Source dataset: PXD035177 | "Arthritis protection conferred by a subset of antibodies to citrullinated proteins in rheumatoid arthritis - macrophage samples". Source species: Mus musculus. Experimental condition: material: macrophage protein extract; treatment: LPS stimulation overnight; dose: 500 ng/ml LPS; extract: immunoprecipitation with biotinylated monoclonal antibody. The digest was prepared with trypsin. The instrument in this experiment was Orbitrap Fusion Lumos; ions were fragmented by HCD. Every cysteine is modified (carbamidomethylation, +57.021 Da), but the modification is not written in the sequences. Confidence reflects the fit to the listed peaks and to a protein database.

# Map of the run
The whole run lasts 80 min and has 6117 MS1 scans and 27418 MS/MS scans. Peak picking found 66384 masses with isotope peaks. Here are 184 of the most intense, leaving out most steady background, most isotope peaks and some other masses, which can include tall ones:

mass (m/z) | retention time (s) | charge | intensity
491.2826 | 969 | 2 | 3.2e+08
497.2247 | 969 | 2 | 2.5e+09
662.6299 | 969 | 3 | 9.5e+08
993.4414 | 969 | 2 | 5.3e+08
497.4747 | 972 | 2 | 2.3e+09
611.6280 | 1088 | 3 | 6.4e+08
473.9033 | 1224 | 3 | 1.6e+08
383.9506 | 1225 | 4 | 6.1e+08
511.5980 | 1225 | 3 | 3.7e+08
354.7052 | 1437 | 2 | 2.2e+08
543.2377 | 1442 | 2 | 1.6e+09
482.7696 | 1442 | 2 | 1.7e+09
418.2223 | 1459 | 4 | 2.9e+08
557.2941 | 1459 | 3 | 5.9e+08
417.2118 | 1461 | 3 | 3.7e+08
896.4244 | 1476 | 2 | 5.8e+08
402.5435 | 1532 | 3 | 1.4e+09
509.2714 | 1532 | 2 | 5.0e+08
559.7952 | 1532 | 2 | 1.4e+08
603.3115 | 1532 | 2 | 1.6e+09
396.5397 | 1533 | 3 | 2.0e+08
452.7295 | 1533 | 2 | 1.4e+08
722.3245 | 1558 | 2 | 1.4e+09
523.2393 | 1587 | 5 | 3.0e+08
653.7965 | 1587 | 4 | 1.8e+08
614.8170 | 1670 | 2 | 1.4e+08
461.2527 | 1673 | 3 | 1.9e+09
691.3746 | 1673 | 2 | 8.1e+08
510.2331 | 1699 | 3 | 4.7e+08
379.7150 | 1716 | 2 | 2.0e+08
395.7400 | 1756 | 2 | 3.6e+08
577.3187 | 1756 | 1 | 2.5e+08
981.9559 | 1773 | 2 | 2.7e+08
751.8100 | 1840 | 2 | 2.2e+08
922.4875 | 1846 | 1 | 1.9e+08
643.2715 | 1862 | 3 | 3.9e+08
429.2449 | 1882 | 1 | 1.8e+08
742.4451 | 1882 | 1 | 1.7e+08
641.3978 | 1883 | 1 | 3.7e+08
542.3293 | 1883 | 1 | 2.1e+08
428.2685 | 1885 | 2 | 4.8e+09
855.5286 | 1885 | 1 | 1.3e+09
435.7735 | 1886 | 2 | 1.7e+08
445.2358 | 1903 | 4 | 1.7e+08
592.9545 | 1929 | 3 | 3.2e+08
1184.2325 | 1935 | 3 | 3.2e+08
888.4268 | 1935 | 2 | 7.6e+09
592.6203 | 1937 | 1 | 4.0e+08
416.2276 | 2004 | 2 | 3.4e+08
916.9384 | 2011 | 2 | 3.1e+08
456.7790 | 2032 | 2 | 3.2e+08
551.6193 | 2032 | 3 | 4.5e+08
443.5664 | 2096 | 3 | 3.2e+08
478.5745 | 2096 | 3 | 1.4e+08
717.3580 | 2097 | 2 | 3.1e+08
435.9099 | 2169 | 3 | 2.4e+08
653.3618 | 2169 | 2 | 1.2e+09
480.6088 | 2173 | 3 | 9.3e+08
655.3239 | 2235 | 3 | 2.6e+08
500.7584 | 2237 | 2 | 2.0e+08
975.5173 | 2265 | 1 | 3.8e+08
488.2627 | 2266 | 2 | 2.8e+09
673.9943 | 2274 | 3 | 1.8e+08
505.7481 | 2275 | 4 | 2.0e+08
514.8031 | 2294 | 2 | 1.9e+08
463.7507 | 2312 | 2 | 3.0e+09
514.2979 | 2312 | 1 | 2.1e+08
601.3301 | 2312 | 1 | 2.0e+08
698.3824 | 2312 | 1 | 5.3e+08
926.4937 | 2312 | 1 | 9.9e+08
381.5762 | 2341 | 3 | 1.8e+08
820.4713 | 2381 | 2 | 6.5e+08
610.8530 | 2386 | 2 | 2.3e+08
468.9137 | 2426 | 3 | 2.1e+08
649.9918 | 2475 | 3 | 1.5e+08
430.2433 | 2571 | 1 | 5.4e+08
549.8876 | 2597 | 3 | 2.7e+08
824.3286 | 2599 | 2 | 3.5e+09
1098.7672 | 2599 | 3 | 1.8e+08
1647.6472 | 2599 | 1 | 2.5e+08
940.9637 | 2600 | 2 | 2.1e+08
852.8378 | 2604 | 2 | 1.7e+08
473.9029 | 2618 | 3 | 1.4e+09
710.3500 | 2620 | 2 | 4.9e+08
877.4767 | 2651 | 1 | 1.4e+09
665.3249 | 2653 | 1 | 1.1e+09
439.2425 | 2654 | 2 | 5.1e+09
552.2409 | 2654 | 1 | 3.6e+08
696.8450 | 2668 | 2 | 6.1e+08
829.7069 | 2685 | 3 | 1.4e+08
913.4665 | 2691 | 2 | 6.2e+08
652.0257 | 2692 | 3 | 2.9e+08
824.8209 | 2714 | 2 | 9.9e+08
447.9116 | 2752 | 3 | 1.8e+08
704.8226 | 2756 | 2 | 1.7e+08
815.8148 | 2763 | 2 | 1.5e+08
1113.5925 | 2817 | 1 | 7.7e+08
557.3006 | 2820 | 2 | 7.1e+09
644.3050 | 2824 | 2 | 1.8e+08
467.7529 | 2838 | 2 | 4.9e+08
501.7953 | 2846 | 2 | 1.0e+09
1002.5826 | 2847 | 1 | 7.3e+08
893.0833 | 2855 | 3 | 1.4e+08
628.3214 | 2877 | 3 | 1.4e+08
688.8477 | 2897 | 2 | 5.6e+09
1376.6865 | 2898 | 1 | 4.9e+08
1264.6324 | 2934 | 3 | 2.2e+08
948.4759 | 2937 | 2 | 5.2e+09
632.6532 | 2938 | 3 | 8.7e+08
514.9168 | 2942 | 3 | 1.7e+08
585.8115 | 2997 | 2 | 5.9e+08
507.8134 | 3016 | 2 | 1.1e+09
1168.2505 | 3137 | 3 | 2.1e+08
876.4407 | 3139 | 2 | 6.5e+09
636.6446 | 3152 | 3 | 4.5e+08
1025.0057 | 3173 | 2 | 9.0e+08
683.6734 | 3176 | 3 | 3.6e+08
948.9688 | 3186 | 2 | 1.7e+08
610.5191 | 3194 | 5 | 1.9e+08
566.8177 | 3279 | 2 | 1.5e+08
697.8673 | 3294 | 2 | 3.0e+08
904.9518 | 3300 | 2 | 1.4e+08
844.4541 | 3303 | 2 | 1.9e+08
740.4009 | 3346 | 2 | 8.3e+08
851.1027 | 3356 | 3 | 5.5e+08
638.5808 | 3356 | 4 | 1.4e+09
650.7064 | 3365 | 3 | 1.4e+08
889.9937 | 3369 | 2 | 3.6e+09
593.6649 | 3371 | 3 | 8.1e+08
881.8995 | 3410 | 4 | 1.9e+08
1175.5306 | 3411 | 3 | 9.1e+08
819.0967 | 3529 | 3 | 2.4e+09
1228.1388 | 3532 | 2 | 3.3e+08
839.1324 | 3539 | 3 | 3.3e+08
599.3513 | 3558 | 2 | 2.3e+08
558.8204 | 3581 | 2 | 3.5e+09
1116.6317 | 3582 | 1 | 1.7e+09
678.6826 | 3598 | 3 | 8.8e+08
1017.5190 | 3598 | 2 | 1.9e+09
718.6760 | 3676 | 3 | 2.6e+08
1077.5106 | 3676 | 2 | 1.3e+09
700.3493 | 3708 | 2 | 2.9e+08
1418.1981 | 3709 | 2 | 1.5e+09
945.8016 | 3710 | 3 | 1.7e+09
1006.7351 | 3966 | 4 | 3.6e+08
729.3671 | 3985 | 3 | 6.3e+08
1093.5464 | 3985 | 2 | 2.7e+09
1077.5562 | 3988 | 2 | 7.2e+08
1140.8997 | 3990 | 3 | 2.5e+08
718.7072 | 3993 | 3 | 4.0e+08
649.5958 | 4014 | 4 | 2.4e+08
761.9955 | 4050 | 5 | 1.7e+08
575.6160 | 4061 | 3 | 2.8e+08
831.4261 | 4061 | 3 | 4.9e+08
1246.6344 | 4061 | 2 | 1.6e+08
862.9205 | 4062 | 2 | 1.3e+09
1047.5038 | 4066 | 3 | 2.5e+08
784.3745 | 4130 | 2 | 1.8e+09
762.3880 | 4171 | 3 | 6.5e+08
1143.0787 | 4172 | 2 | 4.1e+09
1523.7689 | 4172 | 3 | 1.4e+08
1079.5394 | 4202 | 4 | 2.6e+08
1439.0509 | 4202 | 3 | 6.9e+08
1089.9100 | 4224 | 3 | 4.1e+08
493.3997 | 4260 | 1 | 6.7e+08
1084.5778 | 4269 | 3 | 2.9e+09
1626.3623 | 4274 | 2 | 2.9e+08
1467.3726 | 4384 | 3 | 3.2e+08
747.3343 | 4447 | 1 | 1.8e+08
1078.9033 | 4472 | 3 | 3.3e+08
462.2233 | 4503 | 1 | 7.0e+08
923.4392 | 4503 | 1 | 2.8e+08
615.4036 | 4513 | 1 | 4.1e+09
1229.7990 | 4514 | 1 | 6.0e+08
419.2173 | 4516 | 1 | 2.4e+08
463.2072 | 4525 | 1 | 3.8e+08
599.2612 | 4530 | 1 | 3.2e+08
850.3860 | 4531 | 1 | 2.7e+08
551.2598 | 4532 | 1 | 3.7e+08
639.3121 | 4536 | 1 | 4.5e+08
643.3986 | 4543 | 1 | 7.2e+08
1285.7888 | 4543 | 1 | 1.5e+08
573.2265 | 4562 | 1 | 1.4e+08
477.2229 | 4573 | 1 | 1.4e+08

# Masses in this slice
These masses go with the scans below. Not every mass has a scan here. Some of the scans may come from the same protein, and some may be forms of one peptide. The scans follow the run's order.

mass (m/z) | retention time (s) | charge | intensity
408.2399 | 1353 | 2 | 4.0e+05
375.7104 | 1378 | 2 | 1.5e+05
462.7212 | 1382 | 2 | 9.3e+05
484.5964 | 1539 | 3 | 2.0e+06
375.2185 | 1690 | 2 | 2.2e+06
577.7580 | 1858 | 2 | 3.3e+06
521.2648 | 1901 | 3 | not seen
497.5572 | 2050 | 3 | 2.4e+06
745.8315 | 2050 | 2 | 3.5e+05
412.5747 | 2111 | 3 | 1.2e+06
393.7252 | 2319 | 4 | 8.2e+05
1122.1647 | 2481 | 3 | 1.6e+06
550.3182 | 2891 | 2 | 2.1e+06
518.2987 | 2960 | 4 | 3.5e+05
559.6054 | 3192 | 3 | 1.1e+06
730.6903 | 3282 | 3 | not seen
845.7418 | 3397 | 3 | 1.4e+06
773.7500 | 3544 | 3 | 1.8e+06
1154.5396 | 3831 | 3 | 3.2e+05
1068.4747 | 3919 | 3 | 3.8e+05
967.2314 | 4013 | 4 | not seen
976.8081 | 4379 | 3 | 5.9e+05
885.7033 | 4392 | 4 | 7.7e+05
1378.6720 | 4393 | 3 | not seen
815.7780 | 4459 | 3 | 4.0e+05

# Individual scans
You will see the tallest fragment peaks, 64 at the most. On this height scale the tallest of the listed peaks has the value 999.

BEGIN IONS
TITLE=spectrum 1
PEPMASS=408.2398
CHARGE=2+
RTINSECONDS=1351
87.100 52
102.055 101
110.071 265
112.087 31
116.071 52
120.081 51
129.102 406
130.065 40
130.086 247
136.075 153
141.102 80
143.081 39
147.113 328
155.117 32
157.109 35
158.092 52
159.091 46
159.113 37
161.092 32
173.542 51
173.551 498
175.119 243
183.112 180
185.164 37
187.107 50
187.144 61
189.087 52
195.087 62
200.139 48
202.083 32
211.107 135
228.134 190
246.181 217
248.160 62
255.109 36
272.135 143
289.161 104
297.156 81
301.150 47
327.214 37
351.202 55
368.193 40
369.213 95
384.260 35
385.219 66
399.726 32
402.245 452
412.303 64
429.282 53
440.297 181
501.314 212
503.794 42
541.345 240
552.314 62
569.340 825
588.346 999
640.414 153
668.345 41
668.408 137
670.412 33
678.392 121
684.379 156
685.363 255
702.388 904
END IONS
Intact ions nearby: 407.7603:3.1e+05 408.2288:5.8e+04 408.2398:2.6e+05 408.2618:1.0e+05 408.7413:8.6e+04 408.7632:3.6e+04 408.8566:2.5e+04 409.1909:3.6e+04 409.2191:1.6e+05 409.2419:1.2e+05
Labelled peaks:
- y1, 175.119
- y2, 289.161
- y3, 402.245
- y4, 501.314
- y5, 588.346
- y6, 702.388
- b2, 228.134
- y1-H2O, 157.109
- y1-NH3, 158.092
- y2-NH3, 272.135
- y3-NH3, 385.219
- y6-H2O, 684.379
- y6-NH3, 685.363
- b2-NH3, 211.107
- b3-H2O, 297.156
- a2, 200.139
- p-NH3++, 399.726
- int. SV-CO, 159.113
- int. SV, 187.107
- int. NS, 202.083
- int. NSV, 301.150
- immonium R-NH3, 112.087
Matches: {"INSVINR": "firm"}
Source protein: S-adenosylmethionine-dependent nucleotide dehydratase RSAD2 (Rsad2, Q8CBB9)

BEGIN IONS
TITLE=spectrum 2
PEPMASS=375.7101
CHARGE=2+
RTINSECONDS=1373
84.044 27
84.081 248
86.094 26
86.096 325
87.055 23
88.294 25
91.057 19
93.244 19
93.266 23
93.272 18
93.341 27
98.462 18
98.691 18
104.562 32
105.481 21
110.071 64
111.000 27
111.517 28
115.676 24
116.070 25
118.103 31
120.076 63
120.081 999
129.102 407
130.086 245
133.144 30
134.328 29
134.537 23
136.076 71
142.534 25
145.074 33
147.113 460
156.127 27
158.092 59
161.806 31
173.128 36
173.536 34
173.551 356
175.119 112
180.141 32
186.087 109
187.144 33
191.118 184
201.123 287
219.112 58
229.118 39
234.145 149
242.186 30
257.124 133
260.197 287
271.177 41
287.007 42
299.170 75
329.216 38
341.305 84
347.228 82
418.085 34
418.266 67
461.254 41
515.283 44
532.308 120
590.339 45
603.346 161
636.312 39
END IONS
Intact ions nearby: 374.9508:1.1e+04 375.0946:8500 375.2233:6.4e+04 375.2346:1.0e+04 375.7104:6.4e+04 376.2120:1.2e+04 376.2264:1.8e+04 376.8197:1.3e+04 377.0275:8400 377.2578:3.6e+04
Labelled peaks:
- y1, 147.113
- y2, 234.145
- y3, 347.228
- y4, 418.266
- y5, 532.308
- y6, 603.346
- b2, 219.112
- y1-H2O, 129.102
- y1-NH3, 130.086
- y3-H2O, 329.216
- y4-NH3++, 201.123
- y5-NH3, 515.283
- a2, 191.118
- int. AN-CO, 158.092
- int. AN, 186.087
- int. ANA, 257.124
- int. NAL, 299.170
- immonium K-NH3, 84.081
- immonium L/I, 86.096
- immonium N, 87.055
- immonium F, 120.081
Matches: {"FANALSK": "firm"}
Source protein: 6-phosphofructo-2-kinase/fructose-2, 6-biphosphatase 3 splice variant 2 (Pfkfb3, A7UAK5)

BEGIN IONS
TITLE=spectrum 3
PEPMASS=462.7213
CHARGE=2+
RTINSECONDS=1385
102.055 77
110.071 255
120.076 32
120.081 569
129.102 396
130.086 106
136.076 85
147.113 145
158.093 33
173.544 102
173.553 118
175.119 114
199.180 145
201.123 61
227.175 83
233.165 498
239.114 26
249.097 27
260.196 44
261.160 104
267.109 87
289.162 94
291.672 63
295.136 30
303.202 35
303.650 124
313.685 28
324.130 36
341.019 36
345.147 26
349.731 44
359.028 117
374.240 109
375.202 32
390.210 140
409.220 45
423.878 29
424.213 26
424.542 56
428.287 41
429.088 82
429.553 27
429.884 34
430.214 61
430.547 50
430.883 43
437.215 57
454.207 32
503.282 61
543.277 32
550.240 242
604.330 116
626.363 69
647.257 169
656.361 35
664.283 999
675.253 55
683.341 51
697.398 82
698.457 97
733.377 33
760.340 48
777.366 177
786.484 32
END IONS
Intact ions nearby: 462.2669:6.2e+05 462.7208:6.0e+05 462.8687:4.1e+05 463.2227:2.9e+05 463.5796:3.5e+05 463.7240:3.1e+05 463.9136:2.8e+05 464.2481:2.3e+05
Labelled peaks:
- y1, 175.119
- y3, 289.162
- y4, 390.210
- y5, 550.240
- y6, 664.283
- y7, 777.366
- b2, 261.160
- b3, 375.202
- y1-NH3, 158.093
- y5-NH3++, 267.109
- y6-NH3, 647.257
- y6-NH3++, 324.130
- y7-NH3, 760.340
- a2, 233.165
- p-NH3++, 454.207
- immonium F, 120.081
Matches: {"FLNCTGGR": "firm"}
Source protein: S-adenosylmethionine-dependent nucleotide dehydratase RSAD2 (Rsad2, Q8CBB9)
Likely interfering peptide: IKVAEDETEAGVK [z=3] - y1 147.113, y3 303.202, y4 374.240, y5 503.282, y6 604.330, b6 656.361, y7 733.377

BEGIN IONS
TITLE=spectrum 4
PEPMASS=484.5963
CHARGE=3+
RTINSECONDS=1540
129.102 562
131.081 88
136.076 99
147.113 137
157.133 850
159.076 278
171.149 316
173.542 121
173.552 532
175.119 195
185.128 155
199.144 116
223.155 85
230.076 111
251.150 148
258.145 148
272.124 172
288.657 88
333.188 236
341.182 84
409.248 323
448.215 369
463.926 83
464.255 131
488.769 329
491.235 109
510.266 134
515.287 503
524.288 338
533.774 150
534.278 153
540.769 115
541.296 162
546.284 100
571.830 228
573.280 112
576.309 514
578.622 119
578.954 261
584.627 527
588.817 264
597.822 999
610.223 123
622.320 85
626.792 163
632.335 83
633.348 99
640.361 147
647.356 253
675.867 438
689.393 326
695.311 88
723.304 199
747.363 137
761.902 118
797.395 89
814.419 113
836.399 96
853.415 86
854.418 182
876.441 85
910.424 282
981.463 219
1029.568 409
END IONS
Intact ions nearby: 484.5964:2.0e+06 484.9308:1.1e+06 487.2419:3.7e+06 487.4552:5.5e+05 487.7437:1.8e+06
Labelled peaks:
- y1, 147.113
- y9++, 488.769
- y10++, 524.288
- y11++, 597.822
- y12++, 647.356
- y13++, 675.867
- b2, 159.076
- b3, 258.145
- y1-H2O, 129.102
- y10-H2O++, 515.287
- y11-H2O++, 588.817
- a2, 131.081
Matches: {"TGVFAPRPSTGPHK": "good"}
Source protein: Small ribosomal subunit protein eS4 (Rps4x, P62702)

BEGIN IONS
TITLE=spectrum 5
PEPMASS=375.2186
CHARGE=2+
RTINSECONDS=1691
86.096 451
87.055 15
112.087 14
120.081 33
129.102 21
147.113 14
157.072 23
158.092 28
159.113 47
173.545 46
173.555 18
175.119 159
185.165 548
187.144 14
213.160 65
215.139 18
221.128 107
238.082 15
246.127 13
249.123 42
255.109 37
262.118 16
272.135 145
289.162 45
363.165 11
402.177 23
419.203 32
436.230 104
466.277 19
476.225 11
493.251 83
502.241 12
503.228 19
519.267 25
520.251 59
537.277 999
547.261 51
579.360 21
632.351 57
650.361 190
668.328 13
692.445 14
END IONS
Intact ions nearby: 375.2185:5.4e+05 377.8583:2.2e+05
Labelled peaks:
- y1, 175.119
- y5, 537.277
- y6, 650.361
- b2, 213.160
- y1-NH3, 158.092
- y5-H2O, 519.267
- y5-NH3, 520.251
- y6-H2O, 632.351
- a2, 185.165
- int. FAGS, 363.165
- immonium L/I, 86.096
- immonium R-NH3, 112.087
- immonium F, 120.081
Matches: {"VLFAGSR": "fair"}
Source protein: Semaphorin-4C (Sema4c, Q64151), if the peptide is right

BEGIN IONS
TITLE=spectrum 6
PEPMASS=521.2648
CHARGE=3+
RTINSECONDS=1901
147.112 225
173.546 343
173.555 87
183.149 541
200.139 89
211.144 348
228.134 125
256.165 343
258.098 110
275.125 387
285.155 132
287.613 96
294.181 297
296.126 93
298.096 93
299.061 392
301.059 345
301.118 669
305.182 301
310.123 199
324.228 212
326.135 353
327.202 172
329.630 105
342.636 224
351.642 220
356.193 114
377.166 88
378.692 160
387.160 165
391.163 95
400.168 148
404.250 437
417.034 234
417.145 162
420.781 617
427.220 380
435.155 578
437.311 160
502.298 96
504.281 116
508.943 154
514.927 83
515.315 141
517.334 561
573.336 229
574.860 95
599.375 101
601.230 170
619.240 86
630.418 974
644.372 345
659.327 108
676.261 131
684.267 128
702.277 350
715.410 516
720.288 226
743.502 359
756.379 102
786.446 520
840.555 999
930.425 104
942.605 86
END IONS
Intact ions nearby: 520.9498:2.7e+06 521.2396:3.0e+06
Labelled peaks: none made
Matches: no confident match

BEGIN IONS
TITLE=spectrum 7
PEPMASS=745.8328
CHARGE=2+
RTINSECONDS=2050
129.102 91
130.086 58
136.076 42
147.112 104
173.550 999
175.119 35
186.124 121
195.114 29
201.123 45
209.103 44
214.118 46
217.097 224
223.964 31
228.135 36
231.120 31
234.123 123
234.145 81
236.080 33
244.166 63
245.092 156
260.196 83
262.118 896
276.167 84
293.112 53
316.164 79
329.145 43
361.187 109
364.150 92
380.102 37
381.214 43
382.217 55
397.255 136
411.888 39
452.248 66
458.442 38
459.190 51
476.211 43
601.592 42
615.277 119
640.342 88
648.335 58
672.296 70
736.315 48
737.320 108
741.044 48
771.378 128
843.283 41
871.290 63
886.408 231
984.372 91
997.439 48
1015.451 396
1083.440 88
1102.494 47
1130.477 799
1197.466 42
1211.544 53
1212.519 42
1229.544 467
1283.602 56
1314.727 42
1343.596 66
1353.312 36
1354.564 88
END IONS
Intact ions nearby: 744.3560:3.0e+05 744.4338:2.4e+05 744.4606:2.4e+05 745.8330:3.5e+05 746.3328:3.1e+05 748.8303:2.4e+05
Labelled peaks:
- y1, 147.112
- y2, 260.196
- y3, 397.255
- y5, 640.342
- y6, 771.378
- y7, 886.408
- y8, 1015.451
- y9, 1130.477
- y10, 1229.544
- y10++, 615.277
- y11, 1343.596
- y11++, 672.296
- b2, 262.118
- b3, 361.187
- b4, 476.211
- y1-H2O, 129.102
- y1-NH3, 130.086
- y8-H2O, 997.439
- y10-H2O, 1211.544
- y10-NH3, 1212.519
- b2-NH3, 245.092
- b4-NH3, 459.190
- a2, 234.123
- p-NH3++, 737.320
- int. NV-CO, 186.124
- int. NV, 214.118
- int. NVD, 329.145
Matches: {"FNVDEDMNEHIK": "firm"}
Source protein: S-adenosylmethionine-dependent nucleotide dehydratase RSAD2 (Rsad2, Q8CBB9)

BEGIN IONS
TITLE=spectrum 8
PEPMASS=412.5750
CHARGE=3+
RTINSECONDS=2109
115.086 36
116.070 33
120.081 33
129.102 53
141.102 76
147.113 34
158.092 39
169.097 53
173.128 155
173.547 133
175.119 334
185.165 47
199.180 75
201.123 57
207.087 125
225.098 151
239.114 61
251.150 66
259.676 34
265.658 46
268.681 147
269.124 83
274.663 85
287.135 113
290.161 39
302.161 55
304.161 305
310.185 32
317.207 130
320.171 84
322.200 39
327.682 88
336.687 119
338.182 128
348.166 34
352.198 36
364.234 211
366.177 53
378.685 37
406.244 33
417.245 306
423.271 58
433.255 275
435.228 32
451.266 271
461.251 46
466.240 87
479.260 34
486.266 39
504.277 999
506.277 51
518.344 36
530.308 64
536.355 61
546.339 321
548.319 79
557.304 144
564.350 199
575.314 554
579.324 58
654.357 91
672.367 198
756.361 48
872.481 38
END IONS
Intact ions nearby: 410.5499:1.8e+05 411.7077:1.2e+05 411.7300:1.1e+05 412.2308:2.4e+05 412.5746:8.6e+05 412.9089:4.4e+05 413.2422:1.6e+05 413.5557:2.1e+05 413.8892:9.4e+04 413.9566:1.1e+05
Labelled peaks:
- y1, 175.119
- y2, 304.161
- y3, 417.245
- y4, 504.277
- y5, 575.314
- y6, 672.367
- y6++, 336.687
- y8, 872.481
- b3, 364.234
- b4, 451.266
- b5, 564.350
- y1-NH3, 158.092
- y2-NH3, 287.135
- y4-H2O, 486.266
- y5-H2O, 557.304
- y6-H2O, 654.357
- y6-H2O++, 327.682
- b4-H2O, 433.255
- b5-H2O, 546.339
- b6-H2O++, 322.200
- a2, 199.180
- a4, 423.271
- a5, 536.355
- int. PA-CO, 141.102
- int. PA, 169.097
- int. SL-CO, 173.128
- int. SL, 201.123
- int. HS-H2O, 207.087
- int. HS, 225.098
- int. IH, 251.150
- int. IHS-H2O, 320.171
- int. IHS, 338.182
Matches: {"LIHSLPASLER": "firm"}
Source protein: fMet-Leu-Phe receptor (Fpr1, P33766)

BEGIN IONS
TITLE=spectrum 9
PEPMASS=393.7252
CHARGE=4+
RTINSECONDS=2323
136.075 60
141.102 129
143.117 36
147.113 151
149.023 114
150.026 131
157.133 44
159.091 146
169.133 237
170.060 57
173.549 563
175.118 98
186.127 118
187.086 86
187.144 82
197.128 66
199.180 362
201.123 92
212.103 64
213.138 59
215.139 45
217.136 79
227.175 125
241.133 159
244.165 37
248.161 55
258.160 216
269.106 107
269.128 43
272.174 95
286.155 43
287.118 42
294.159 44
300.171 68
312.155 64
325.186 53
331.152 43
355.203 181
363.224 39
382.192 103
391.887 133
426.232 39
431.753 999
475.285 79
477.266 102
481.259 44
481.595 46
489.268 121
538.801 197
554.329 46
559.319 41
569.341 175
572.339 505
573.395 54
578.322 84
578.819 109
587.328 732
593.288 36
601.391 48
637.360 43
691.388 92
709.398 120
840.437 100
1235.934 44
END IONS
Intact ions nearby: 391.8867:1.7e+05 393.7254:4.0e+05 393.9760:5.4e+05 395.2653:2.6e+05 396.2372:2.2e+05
Labelled peaks:
- y1, 175.118
- y2, 272.174
- y5, 569.341
- y6++, 363.224
- y7++, 431.753
- y8++, 489.268
- y9++, 538.801
- y10++, 587.328
- y10+++, 391.887
- b2, 300.171
- y10-H2O++, 578.322
- y10-NH3++, 578.819
- int. PVD, 312.155
- immonium W, 159.091
Matches: {"IWVPVDHRPSLPR": "firm"}
Source protein: 6-phosphofructo-2-kinase/fructose-2, 6-biphosphatase 3 splice variant 2 (Pfkfb3, A7UAK5)

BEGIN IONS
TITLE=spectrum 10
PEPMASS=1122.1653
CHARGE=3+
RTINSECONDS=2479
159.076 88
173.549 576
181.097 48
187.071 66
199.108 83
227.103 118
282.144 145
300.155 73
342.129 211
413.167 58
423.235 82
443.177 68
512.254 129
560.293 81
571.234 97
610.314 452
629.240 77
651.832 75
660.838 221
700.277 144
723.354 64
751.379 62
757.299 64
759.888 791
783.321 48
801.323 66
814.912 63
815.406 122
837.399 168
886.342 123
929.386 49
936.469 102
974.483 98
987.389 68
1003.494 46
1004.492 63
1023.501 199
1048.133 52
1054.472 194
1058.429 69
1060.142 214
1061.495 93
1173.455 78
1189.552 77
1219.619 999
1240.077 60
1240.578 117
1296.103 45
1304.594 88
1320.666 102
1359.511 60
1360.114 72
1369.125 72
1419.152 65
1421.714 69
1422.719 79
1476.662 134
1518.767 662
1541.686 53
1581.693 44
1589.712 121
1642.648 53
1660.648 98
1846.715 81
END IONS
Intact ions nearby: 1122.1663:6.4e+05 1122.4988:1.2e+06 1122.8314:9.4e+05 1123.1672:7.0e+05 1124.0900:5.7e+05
Labelled peaks:
- y3, 423.235
- y4, 560.293
- y5, 723.354
- y6, 837.399
- y7, 936.469
- y8, 1023.501
- y8++, 512.254
- y10, 1219.619
- y10++, 610.314
- y11, 1320.666
- y11++, 660.838
- y12, 1421.714
- y13, 1518.767
- y13++, 759.888
- y18++, 1003.494
- y21++, 1189.552
- y22++, 1240.077
- y23++, 1304.594
- y25++, 1419.152
- y26++, 1476.662
- y28++, 1589.712
- y28+++, 1060.142
- b2, 187.071
- b4, 413.167
- b6, 629.240
- b7, 757.299
- b8, 886.342
- b9, 987.389
- b12, 1359.511
- b17, 1846.715
- y11-H2O++, 651.832
- y13-NH3++, 751.379
- y14-H2O++, 814.912
- y14-NH3++, 815.406
- y24-NH3++, 1360.114
- a2, 159.076
- int. PT-H2O, 181.097
- int. PT, 199.108
- int. EP, 227.103
- int. PTT-H2O, 282.144
- int. PTT, 300.155
- int. PED, 342.129
- int. PEDT, 443.177
- int. PEDTQ, 571.234
- int. PEDTQE, 700.277
- y22++ iso1, 1240.578
- y12 iso1, 1422.719
Matches: {"GEPEDTQETQEDGNSTQPTTPVSVNYHFTR": "firm"}
Source protein: S-adenosylmethionine-dependent nucleotide dehydratase RSAD2 (Rsad2, Q8CBB9)

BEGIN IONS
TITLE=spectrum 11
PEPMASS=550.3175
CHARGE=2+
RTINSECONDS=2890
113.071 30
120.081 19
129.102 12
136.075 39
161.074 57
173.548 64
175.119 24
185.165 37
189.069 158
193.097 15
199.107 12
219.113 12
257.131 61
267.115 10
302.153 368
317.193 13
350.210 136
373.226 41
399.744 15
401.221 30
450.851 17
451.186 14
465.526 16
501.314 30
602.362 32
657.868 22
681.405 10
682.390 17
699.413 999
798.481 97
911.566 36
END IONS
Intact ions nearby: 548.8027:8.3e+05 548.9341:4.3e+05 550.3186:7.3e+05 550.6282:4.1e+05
Labelled peaks:
- y1, 175.119
- y3, 317.193
- y5, 501.314
- y6, 602.362
- y7, 699.413
- y7++, 350.210
- y8, 798.481
- y8++, 399.744
- y9, 911.566
- b2, 189.069
- b3, 302.153
- b4, 401.221
- y7-H2O, 681.405
- y7-NH3, 682.390
- a2, 161.074
- a4, 373.226
- int. PT, 199.107
Matches: {"GMLVPTALAAR": "firm"}
Source protein: S-adenosylmethionine-dependent nucleotide dehydratase RSAD2 (Rsad2, Q8CBB9)

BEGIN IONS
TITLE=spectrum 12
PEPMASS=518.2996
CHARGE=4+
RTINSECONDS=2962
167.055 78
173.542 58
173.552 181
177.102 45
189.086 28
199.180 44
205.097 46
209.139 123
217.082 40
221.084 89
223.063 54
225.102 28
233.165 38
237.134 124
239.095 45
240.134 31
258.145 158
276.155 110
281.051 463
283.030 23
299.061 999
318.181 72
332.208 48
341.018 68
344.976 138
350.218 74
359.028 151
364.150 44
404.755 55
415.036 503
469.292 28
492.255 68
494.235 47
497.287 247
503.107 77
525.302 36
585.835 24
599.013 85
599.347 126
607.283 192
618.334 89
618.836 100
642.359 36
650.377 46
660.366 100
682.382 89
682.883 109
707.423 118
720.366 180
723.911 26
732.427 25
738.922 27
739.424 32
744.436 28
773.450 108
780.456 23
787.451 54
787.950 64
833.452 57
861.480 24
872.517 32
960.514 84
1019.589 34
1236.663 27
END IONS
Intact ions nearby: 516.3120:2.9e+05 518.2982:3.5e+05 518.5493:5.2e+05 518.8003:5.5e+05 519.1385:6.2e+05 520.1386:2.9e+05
Labelled peaks:
- y2, 276.155
- y5, 660.366
- y6, 773.450
- y7, 872.517
- y8, 1019.589
- y10++, 618.334
- y11++, 682.382
- y12++, 738.922
- y13++, 787.451
- y13+++, 525.302
- b2, 237.134
- b3, 350.218
- b4, 497.287
- b6, 707.423
- b15+++, 599.013
- y2-H2O, 258.145
- y5-H2O, 642.359
- b3-H2O, 332.208
- a2, 209.139
- a4, 469.292
- int. SEF, 364.150
- b15+++ iso1, 599.347
- y10++ iso1, 618.836
- y11++ iso1, 682.883
- y12++ iso1, 739.424
- y13++ iso1, 787.950
Matches: {"HVLFPLKSEFVILRDEK": "firm"}
Source protein: Tyrosine--tRNA ligase, cytoplasmic (Yars1, Q91WQ3)

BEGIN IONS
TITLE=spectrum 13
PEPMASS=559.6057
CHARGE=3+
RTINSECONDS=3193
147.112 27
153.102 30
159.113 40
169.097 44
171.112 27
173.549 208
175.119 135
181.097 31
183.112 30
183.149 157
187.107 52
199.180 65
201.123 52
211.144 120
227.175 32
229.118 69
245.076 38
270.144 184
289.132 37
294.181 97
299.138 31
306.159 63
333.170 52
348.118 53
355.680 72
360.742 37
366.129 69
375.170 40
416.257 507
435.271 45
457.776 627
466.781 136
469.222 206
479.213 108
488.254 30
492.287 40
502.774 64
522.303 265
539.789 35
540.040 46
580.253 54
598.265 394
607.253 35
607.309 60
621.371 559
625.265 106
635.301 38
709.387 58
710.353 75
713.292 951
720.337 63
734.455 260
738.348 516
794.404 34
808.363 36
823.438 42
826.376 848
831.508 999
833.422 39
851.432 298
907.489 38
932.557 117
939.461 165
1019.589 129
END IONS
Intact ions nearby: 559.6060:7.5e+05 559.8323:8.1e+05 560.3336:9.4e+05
Labelled peaks:
- y1, 175.119
- y2, 306.159
- y3, 469.222
- y4, 598.265
- y5, 713.292
- y6, 826.376
- y7, 939.461
- b3, 375.170
- b5, 625.265
- b6, 738.348
- b7, 851.432
- y2-NH3, 289.132
- y4-H2O, 580.253
- y6-H2O, 808.363
- b5-H2O, 607.253
- b6-H2O, 720.337
- b7-H2O, 833.422
- a6, 710.353
- a7, 823.438
- int. LI-CO, 199.180
- int. LD-CO, 201.123
- int. LI, 227.175
- int. LD, 229.118
- int. DE, 245.076
- int. DSY-H2O, 348.118
- int. DSY, 366.129
- int. DSYL, 479.213
Matches: {"MKDSYLILDEYMR": "firm"}
Source protein: S-adenosylmethionine-dependent nucleotide dehydratase RSAD2 (Rsad2, Q8CBB9)
Likely interfering peptide: VSTPIVSFIR [z=2] - b2 187.107, y3 435.271, y4 522.303, y5 621.371, y6 734.455, y7 831.508, y8 932.557, y9 1019.589

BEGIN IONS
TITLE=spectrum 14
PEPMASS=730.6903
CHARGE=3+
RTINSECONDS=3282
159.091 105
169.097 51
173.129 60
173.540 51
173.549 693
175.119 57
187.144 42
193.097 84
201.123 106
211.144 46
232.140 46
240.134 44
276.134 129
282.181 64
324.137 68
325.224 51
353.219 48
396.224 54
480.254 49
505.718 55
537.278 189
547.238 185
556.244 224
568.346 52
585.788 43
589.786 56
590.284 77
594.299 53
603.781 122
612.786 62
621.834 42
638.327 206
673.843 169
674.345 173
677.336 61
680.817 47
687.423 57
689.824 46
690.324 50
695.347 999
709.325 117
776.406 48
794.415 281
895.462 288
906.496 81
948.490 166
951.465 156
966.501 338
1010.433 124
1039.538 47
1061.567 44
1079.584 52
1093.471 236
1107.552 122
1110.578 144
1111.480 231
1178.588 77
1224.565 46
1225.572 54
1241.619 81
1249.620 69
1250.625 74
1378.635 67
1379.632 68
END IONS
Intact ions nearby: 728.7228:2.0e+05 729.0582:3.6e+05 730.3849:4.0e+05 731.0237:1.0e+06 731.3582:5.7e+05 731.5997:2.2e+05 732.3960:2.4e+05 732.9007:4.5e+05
Labelled peaks:
- y1, 175.119
- y2, 232.140
- y4, 480.254
- y5, 537.278
- y6, 638.327
- y7, 695.347
- y8, 794.415
- y9, 895.462
- y10, 966.501
- y11, 1079.584
- b6, 594.299
- b7, 709.325
- b9, 1010.433
- b9++, 505.718
- b10, 1111.480
- b10++, 556.244
- b11, 1224.565
- b11++, 612.786
- y7-H2O, 677.336
- y8-H2O, 776.406
- y10-H2O, 948.490
- y11-H2O, 1061.567
- b10-H2O, 1093.471
- b10-H2O++, 547.238
- b11-H2O++, 603.781
- b13-H2O, 1378.635
- b13-NH3, 1379.632
- b13-H2O++, 689.824
- int. SL-CO, 173.129
- int. SL, 201.123
- immonium W, 159.091
- b13-H2O++ iso1, 690.324
- b11 iso1, 1225.572
Matches: {"AGHSLQDWDTIATVGTGTFGR": "firm"}
Source protein: cAMP-dependent protein kinase catalytic subunit PRKX (Prkx, Q922R0)

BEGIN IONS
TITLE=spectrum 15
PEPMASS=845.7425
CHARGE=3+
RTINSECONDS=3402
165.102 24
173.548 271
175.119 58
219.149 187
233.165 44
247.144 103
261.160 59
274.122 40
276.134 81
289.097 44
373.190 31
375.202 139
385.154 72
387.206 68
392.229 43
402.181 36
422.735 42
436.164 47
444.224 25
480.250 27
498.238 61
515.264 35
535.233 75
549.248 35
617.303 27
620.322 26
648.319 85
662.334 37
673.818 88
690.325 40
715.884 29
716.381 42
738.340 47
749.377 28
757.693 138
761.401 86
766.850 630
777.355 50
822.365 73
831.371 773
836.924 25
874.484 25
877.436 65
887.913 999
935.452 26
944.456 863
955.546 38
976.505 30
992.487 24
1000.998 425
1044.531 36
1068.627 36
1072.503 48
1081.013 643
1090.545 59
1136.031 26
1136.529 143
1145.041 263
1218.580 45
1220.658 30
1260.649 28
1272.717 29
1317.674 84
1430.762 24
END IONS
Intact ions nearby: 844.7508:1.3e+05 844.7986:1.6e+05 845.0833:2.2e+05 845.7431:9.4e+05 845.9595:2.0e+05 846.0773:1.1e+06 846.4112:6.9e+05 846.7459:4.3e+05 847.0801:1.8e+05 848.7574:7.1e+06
Labelled peaks:
- y1, 175.119
- y7++, 422.735
- y8++, 480.250
- y12++, 673.818
- y13++, 738.340
- y14++, 766.850
- y15++, 831.371
- y16++, 887.913
- y17++, 944.456
- y18++, 1000.998
- y20++, 1145.041
- y21++, 1218.580
- b2, 247.144
- b3, 375.202
- b4, 535.233
- b5, 648.319
- b6, 761.401
- b7, 874.484
- b19++, 1081.013
- y15-H2O++, 822.365
- y17-H2O++, 935.452
- y18-NH3++, 992.487
- y20-H2O++, 1136.031
- y20-NH3++, 1136.529
- b19-NH3++, 1072.503
- a2, 219.149
- a5, 620.322
- int. CL, 274.122
- int. FQ, 276.134
- int. QC, 289.097
- int. CLL, 387.206
- int. QCL, 402.181
- int. FQC, 436.164
- int. QCLL, 515.264
- int. FQCL, 549.248
Matches: {"VFQCLLIEGENSGEDALREAER": "firm"}
Source protein: S-adenosylmethionine-dependent nucleotide dehydratase RSAD2 (Rsad2, Q8CBB9)
Likely interfering peptide: LFIGGLNVQTSESGLR [z=2] - b2 261.160, y7 749.377, y8 877.436, y9 976.505, y10 1090.545, y12 1260.649, y13 1317.674, y14 1430.762

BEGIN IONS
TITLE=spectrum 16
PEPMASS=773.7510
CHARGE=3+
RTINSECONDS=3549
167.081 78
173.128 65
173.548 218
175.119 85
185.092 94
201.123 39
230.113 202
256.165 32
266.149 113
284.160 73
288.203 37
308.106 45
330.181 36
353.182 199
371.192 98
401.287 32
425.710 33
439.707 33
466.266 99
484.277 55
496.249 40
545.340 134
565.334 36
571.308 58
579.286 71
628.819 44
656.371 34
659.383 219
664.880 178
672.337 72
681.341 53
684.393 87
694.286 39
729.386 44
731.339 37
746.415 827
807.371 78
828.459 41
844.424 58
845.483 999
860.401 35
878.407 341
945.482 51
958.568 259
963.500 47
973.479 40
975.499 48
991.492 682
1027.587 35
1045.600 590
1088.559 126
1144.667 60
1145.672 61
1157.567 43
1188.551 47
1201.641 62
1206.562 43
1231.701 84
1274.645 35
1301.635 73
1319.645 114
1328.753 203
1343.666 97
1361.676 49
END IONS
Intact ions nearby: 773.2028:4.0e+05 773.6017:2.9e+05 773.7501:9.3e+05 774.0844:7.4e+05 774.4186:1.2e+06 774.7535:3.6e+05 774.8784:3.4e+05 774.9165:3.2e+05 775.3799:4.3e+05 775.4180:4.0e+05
Labelled peaks:
- y1, 175.119
- y2, 288.203
- y3, 401.287
- y5, 545.340
- y6, 659.383
- y7, 746.415
- y8, 845.483
- y9, 958.568
- y10, 1045.600
- y11, 1144.667
- y12, 1231.701
- y13, 1328.753
- y13++, 664.880
- b2, 308.106
- b5, 694.286
- b6, 807.371
- b7, 878.407
- b7++, 439.707
- b8, 991.492
- b8++, 496.249
- b11, 1274.645
- b12, 1361.676
- b12++, 681.341
- y7-NH3, 729.386
- y8-NH3, 828.459
- y10-H2O, 1027.587
- y13-NH3++, 656.371
- b7-H2O, 860.401
- b8-H2O, 973.479
- b10-H2O, 1157.567
- b10-H2O++, 579.286
- b11-H2O++, 628.819
- b12-H2O, 1343.666
- b12-H2O++, 672.337
- a8, 963.500
- int. PS-H2O, 167.081
- int. SI-CO, 173.128
- int. PS, 185.092
- int. SI, 201.123
- int. PSV-H2O, 266.149
- int. PSV, 284.160
- int. PSVS, 371.192
- int. PSVSI, 484.277
- y11 iso1, 1145.672
Matches: {"FCKEELALPSVSIVSNGSLIR": "firm"}
Source protein: S-adenosylmethionine-dependent nucleotide dehydratase RSAD2 (Rsad2, Q8CBB9)

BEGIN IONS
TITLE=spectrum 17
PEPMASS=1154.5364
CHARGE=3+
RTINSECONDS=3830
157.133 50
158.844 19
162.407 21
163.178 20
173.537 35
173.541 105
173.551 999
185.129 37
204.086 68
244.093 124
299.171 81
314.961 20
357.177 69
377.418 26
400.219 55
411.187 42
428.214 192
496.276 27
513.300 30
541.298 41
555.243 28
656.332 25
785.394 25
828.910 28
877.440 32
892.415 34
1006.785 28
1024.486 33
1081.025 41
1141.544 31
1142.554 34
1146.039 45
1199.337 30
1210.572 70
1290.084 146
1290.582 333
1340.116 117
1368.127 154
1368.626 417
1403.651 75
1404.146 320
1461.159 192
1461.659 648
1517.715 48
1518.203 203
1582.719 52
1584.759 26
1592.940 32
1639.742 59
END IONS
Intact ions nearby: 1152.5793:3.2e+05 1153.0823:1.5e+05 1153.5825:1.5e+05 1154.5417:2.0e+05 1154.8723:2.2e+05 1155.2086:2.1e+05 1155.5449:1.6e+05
Labelled peaks:
- y7, 877.440
- y9, 1141.544
- y16++, 1024.486
- y17++, 1081.025
- y20++, 1290.084
- y22++, 1368.127
- y23++, 1403.651
- y24++, 1461.159
- y25++, 1517.715
- b2, 185.129
- b3, 299.171
- b4, 428.214
- b5, 541.298
- b4-NH3, 411.187
- b25-H2O++, 1461.659
- a2, 157.133
- a4, 400.219
- a5, 513.300
- int. DAG, 244.093
- int. LNE, 357.177
- y9 iso1, 1142.554
- y20++ iso1, 1290.582
- y22++ iso1, 1368.626
Matches: {"ALNEIDAGVCEELTYEEIRDTYPEEYALR": "good"}
Source protein: 6-phosphofructo-2-kinase/fructose-2, 6-biphosphatase 3 splice variant 2 (Pfkfb3, A7UAK5)

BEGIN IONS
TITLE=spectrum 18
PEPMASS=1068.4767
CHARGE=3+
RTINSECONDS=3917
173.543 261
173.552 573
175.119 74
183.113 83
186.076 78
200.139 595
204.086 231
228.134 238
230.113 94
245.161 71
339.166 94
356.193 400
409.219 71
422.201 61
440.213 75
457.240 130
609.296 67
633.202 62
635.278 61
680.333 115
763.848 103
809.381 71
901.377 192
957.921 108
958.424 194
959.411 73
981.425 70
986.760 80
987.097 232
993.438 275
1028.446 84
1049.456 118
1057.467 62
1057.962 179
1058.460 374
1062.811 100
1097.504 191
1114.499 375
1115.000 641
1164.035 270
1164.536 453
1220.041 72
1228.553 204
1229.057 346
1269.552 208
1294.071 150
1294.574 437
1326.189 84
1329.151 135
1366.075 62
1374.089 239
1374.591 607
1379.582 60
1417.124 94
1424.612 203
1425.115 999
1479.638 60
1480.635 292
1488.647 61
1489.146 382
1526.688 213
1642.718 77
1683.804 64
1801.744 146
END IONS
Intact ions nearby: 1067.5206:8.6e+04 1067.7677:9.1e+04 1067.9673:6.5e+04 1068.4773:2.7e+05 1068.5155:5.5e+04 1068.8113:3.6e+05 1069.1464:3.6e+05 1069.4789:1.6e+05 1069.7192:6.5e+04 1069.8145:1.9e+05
Labelled peaks:
- y1, 175.119
- y3, 409.219
- y5, 609.296
- y6, 680.333
- y7, 809.381
- y9, 1097.504
- y11, 1269.552
- y11++, 635.278
- y14, 1526.688
- y14++, 763.848
- y16, 1801.744
- y16++, 901.377
- y17++, 957.921
- y18++, 993.438
- y19++, 1057.962
- y20++, 1114.499
- y21++, 1164.035
- y22++, 1228.553
- y23++, 1294.071
- y24++, 1374.089
- y25++, 1424.612
- y26++, 1488.647
- b2, 228.134
- b3, 356.193
- b4, 457.240
- y22-NH3++, 1220.041
- y26-H2O++, 1479.638
- b3-NH3, 339.166
- b4-NH3, 440.213
- b26-NH3++, 1425.115
- a2, 200.139
- int. QT, 230.113
- y17++ iso1, 958.424
- y19++ iso1, 1058.460
- y20++ iso1, 1115.000
- y21++ iso1, 1164.536
- y22++ iso1, 1229.057
- y23++ iso1, 1294.574
- y24++ iso1, 1374.591
Matches: {"NLQTCMEVLEALCDGSLGDCKEAAEAYR": "firm"}
Source protein: N-alpha-acetyltransferase 15, NatA auxiliary subunit (Naa15, Q80UM3)

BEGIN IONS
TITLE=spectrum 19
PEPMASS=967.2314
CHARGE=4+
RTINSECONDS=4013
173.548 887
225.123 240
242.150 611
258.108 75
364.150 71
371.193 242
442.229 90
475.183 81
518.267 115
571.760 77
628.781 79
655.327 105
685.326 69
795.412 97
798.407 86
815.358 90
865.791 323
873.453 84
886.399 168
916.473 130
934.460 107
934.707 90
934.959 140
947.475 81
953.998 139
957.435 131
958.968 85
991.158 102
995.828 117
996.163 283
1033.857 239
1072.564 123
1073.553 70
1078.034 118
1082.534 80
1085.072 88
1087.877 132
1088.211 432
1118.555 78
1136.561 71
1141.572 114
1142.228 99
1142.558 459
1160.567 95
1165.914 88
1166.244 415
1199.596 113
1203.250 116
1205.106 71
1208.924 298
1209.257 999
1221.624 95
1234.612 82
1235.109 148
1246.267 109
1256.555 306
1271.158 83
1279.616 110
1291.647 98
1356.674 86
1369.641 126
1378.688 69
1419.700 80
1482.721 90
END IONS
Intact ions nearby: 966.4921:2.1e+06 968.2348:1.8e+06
Labelled peaks:
- y5, 518.267
- y6, 655.327
- y7, 815.358
- y8, 886.399
- y9, 957.435
- y11++, 571.760
- y12, 1256.555
- y12++, 628.781
- y13, 1369.641
- y13++, 685.326
- y14, 1482.721
- y15++, 798.407
- y18++, 953.998
- y21++, 1141.572
- y23++, 1234.612
- y26++, 1419.700
- y27+++, 995.828
- y29+++, 1087.877
- y30+++, 1142.228
- y31+++, 1165.914
- y32+++, 1208.924
- b2, 242.150
- b3, 371.193
- b4, 442.229
- b2-NH3, 225.123
- int. EAY, 364.150
- y27+++ iso1, 996.163
- y29+++ iso1, 1088.211
- y32+++ iso1, 1209.257
- y23++ iso1, 1235.109
Matches: {"LQEAYYIFQELADKCSPTLLLLNGQAACHSAQGR": "firm"}
Source protein: Coatomer subunit epsilon (Cope, O89079)

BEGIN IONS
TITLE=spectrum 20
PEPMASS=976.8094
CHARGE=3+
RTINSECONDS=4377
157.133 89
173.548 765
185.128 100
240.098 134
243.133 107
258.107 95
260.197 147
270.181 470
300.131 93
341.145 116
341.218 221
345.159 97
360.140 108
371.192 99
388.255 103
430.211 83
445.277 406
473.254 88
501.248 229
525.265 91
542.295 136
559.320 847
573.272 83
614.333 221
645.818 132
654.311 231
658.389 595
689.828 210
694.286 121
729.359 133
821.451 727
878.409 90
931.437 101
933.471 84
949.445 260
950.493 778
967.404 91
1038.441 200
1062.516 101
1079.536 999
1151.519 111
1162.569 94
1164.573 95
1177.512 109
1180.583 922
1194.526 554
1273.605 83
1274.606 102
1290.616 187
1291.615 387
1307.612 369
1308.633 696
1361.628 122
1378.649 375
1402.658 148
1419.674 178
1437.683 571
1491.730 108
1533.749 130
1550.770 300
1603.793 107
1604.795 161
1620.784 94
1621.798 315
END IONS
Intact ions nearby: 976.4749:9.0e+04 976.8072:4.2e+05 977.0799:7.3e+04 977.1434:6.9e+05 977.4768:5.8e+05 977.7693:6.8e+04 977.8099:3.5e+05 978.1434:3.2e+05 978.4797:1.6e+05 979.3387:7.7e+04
Labelled peaks:
- y2, 260.197
- y3, 388.255
- y4, 445.277
- y5, 559.320
- y6, 658.389
- y7, 821.451
- y8, 950.493
- y9, 1079.536
- y10, 1180.583
- y11, 1308.633
- y12, 1437.683
- y13, 1550.770
- y14, 1621.798
- b3, 270.181
- b4, 341.218
- b5, 501.248
- b6, 614.333
- b7, 729.359
- b9, 949.445
- b11, 1194.526
- b12, 1307.612
- b13, 1378.649
- b14, 1491.730
- b15, 1620.784
- y5-NH3, 542.295
- y8-NH3, 933.471
- y9-NH3, 1062.516
- y10-H2O, 1162.569
- y11-NH3, 1291.615
- y11-H2O++, 645.818
- y12-H2O, 1419.674
- y13-NH3, 1533.749
- y14-H2O, 1603.793
- b9-H2O, 931.437
- b13-NH3, 1361.628
- a5, 473.254
- int. LA-CO, 157.133
- int. LA, 185.128
- int. EQ-H2O, 240.098
- int. LE, 243.133
- int. EQ, 258.107
- int. NGQ, 300.131
- int. LAC, 345.159
- int. TEE, 360.140
- int. LEQ, 371.192
- int. MNIA, 430.211
- y14-H2O iso1, 1604.795
Matches: {"GVLACLDGYMNIALEQTEEYVNGQLK": "firm"}
Source protein: U6 snRNA-associated Sm-like protein LSm6 (Lsm6, P62313)

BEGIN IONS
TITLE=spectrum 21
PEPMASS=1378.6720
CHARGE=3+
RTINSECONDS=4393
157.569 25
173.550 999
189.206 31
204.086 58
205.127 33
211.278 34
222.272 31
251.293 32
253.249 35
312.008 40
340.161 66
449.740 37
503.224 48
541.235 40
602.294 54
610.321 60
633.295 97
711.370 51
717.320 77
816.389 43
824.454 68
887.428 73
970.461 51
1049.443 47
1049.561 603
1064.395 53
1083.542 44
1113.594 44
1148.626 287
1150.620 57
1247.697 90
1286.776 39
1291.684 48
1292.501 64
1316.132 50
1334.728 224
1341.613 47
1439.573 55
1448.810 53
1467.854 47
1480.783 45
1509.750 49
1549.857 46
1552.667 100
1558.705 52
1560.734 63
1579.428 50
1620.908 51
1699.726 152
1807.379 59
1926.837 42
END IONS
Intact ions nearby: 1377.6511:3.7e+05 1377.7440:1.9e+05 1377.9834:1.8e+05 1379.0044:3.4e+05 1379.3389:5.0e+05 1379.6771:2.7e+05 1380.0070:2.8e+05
Labelled peaks:
- y3++, 205.127
- y6, 610.321
- y7, 711.370
- y8, 824.454
- y10, 1049.561
- y11, 1148.626
- y12, 1247.697
- y13, 1334.728
- y24++, 1291.684
- b9, 1064.395
- b11, 1292.501
- b12, 1439.573
- b13, 1552.667
- b14, 1699.726
- int. PNQ, 340.161
- int. PNQY, 503.224
- int. PNQYV, 602.294
- int. PNQYVD, 717.320
Matches: {"ECVAQGCCVDLFLFPNQYVDVATLSVVPQLTGGSVYK": "good"}
Source protein: SEC24 homolog C, COPII coat complex component (Sec24c, G3X972)

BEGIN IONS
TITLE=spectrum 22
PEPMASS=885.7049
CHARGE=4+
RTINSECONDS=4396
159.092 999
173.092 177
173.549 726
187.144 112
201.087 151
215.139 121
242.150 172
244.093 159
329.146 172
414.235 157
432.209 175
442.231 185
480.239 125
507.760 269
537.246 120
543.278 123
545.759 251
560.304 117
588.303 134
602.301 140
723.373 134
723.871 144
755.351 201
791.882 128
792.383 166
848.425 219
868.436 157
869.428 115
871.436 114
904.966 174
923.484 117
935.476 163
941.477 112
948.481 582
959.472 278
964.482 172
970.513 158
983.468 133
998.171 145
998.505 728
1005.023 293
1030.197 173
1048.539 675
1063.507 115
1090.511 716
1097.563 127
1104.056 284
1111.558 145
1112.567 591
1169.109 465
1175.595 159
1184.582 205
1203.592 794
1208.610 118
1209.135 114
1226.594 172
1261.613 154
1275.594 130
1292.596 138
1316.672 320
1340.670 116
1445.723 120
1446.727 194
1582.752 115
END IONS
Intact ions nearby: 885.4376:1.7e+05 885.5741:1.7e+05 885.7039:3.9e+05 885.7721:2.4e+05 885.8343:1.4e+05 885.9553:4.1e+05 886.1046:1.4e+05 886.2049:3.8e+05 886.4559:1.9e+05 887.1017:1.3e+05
Labelled peaks:
- y6, 755.351
- y7, 868.436
- y8, 983.468
- y9, 1111.558
- y10, 1226.594
- y13, 1582.752
- y13++, 791.882
- y14++, 848.425
- y15++, 904.966
- y16++, 948.481
- y17++, 1005.023
- y18++, 1048.539
- y19++, 1112.567
- y20++, 1169.109
- b8, 959.472
- b8++, 480.239
- b9, 1090.511
- b9++, 545.759
- b10, 1203.592
- b10++, 602.301
- b11, 1316.672
- y19-NH3++, 1104.056
- y25-NH3++, 1446.727
- b9-NH3++, 537.246
- a10, 1175.595
- int. IQ, 242.150
- int. DQ, 244.093
- int. VDN, 329.146
- y13++ iso1, 792.383
Matches: {"FNVNRVDNMIIQSISLLDQLDKDINTFSMR": "firm"}
Source protein: Nucleolar protein 56 (Nop56, Q9D6Z1)

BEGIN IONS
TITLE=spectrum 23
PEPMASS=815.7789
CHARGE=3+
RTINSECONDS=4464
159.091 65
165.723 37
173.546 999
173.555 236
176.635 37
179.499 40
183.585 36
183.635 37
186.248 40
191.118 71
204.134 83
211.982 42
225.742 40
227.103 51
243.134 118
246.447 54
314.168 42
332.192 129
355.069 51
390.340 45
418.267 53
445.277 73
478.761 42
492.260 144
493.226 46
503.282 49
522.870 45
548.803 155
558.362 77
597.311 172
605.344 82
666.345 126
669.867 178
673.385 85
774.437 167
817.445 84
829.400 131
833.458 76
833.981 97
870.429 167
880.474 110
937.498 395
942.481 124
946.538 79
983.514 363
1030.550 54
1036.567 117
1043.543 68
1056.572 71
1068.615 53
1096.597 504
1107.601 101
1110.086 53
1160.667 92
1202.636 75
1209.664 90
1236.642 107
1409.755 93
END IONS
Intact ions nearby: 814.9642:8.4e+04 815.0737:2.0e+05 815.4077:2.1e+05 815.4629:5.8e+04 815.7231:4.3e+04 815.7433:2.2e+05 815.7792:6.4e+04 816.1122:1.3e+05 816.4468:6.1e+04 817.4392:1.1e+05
Labelled peaks:
- y2, 204.134
- y3, 332.192
- y4, 445.277
- y5, 558.362
- y6, 673.385
- y7, 774.437
- y8, 937.498
- y9, 1036.567
- y10, 1107.601
- y11, 1236.642
- b7, 870.429
- b8, 983.514
- b8++, 492.260
- b9, 1096.597
- b9++, 548.803
- b10++, 605.344
- b11++, 669.867
- b12, 1409.755
- int. EL, 243.134
- int. IEA, 314.168
- int. YTDI, 493.226
Matches: {"NLRELEDLIIEAVYTDIIQGK": "firm"}
Source protein: COP9 signalosome complex subunit 7b (Cops7b, Q8BV13)

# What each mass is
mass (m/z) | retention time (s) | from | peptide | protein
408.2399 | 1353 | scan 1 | INSVINR | Rsad2
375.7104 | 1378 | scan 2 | FANALSK | Pfkfb3
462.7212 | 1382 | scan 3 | FLNCTGGR | Rsad2
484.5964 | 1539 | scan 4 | TGVFAPRPSTGPHK | Rps4x
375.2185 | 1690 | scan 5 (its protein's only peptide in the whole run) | VLFAGSR (uncertain) | Sema4c, if the peptide is right (rests on one peptide)
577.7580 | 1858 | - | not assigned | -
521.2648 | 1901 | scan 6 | not assigned | -
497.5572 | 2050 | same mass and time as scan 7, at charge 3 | FNVDEDMNEHIK | Rsad2
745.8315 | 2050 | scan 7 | FNVDEDMNEHIK | Rsad2
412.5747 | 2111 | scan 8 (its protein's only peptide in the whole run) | LIHSLPASLER | Fpr1 (rests on one peptide)
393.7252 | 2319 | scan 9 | IWVPVDHRPSLPR | Pfkfb3
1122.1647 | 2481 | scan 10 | GEPEDTQETQEDGNSTQPTTPVSVNYHFTR | Rsad2
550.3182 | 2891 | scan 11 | GMLVPTALAAR | Rsad2
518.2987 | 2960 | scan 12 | HVLFPLKSEFVILRDEK | Yars1
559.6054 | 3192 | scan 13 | MKDSYLILDEYMR | Rsad2
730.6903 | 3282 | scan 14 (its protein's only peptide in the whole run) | AGHSLQDWDTIATVGTGTFGR | Prkx (rests on one peptide)
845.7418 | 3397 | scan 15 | VFQCLLIEGENSGEDALREAER | Rsad2
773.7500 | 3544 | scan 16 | FCKEELALPSVSIVSNGSLIR | Rsad2
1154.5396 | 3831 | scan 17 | ALNEIDAGVCEELTYEEIRDTYPEEYALR | Pfkfb3
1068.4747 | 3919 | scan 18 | NLQTCMEVLEALCDGSLGDCKEAAEAYR | Naa15
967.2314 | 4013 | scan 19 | LQEAYYIFQELADKCSPTLLLLNGQAACHSAQGR | Cope
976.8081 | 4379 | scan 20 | GVLACLDGYMNIALEQTEEYVNGQLK | Lsm6
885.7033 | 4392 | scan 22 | FNVNRVDNMIIQSISLLDQLDKDINTFSMR | Nop56
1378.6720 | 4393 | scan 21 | ECVAQGCCVDLFLFPNQYVDVATLSVVPQLTGGSVYK | Sec24c
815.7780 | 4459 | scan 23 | NLRELEDLIIEAVYTDIIQGK | Cops7b

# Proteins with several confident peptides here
- Scans 1, 3, 7, 10, 11, 13, 15 and 16: 8 peptides of S-adenosylmethionine-dependent nucleotide dehydratase RSAD2 (Rsad2, Q8CBB9). These scans cover residues 2-12, 53-82, 143-163, 221-239, 248-269 and 298-318 of its 362 residues.
- Scans 2, 9 and 17: 3 peptides of 6-phosphofructo-2-kinase/fructose-2, 6-biphosphatase 3 splice variant 2 (Pfkfb3, A7UAK5). These scans cover residues 13-25, 278-284 and 320-348 of its 555 residues.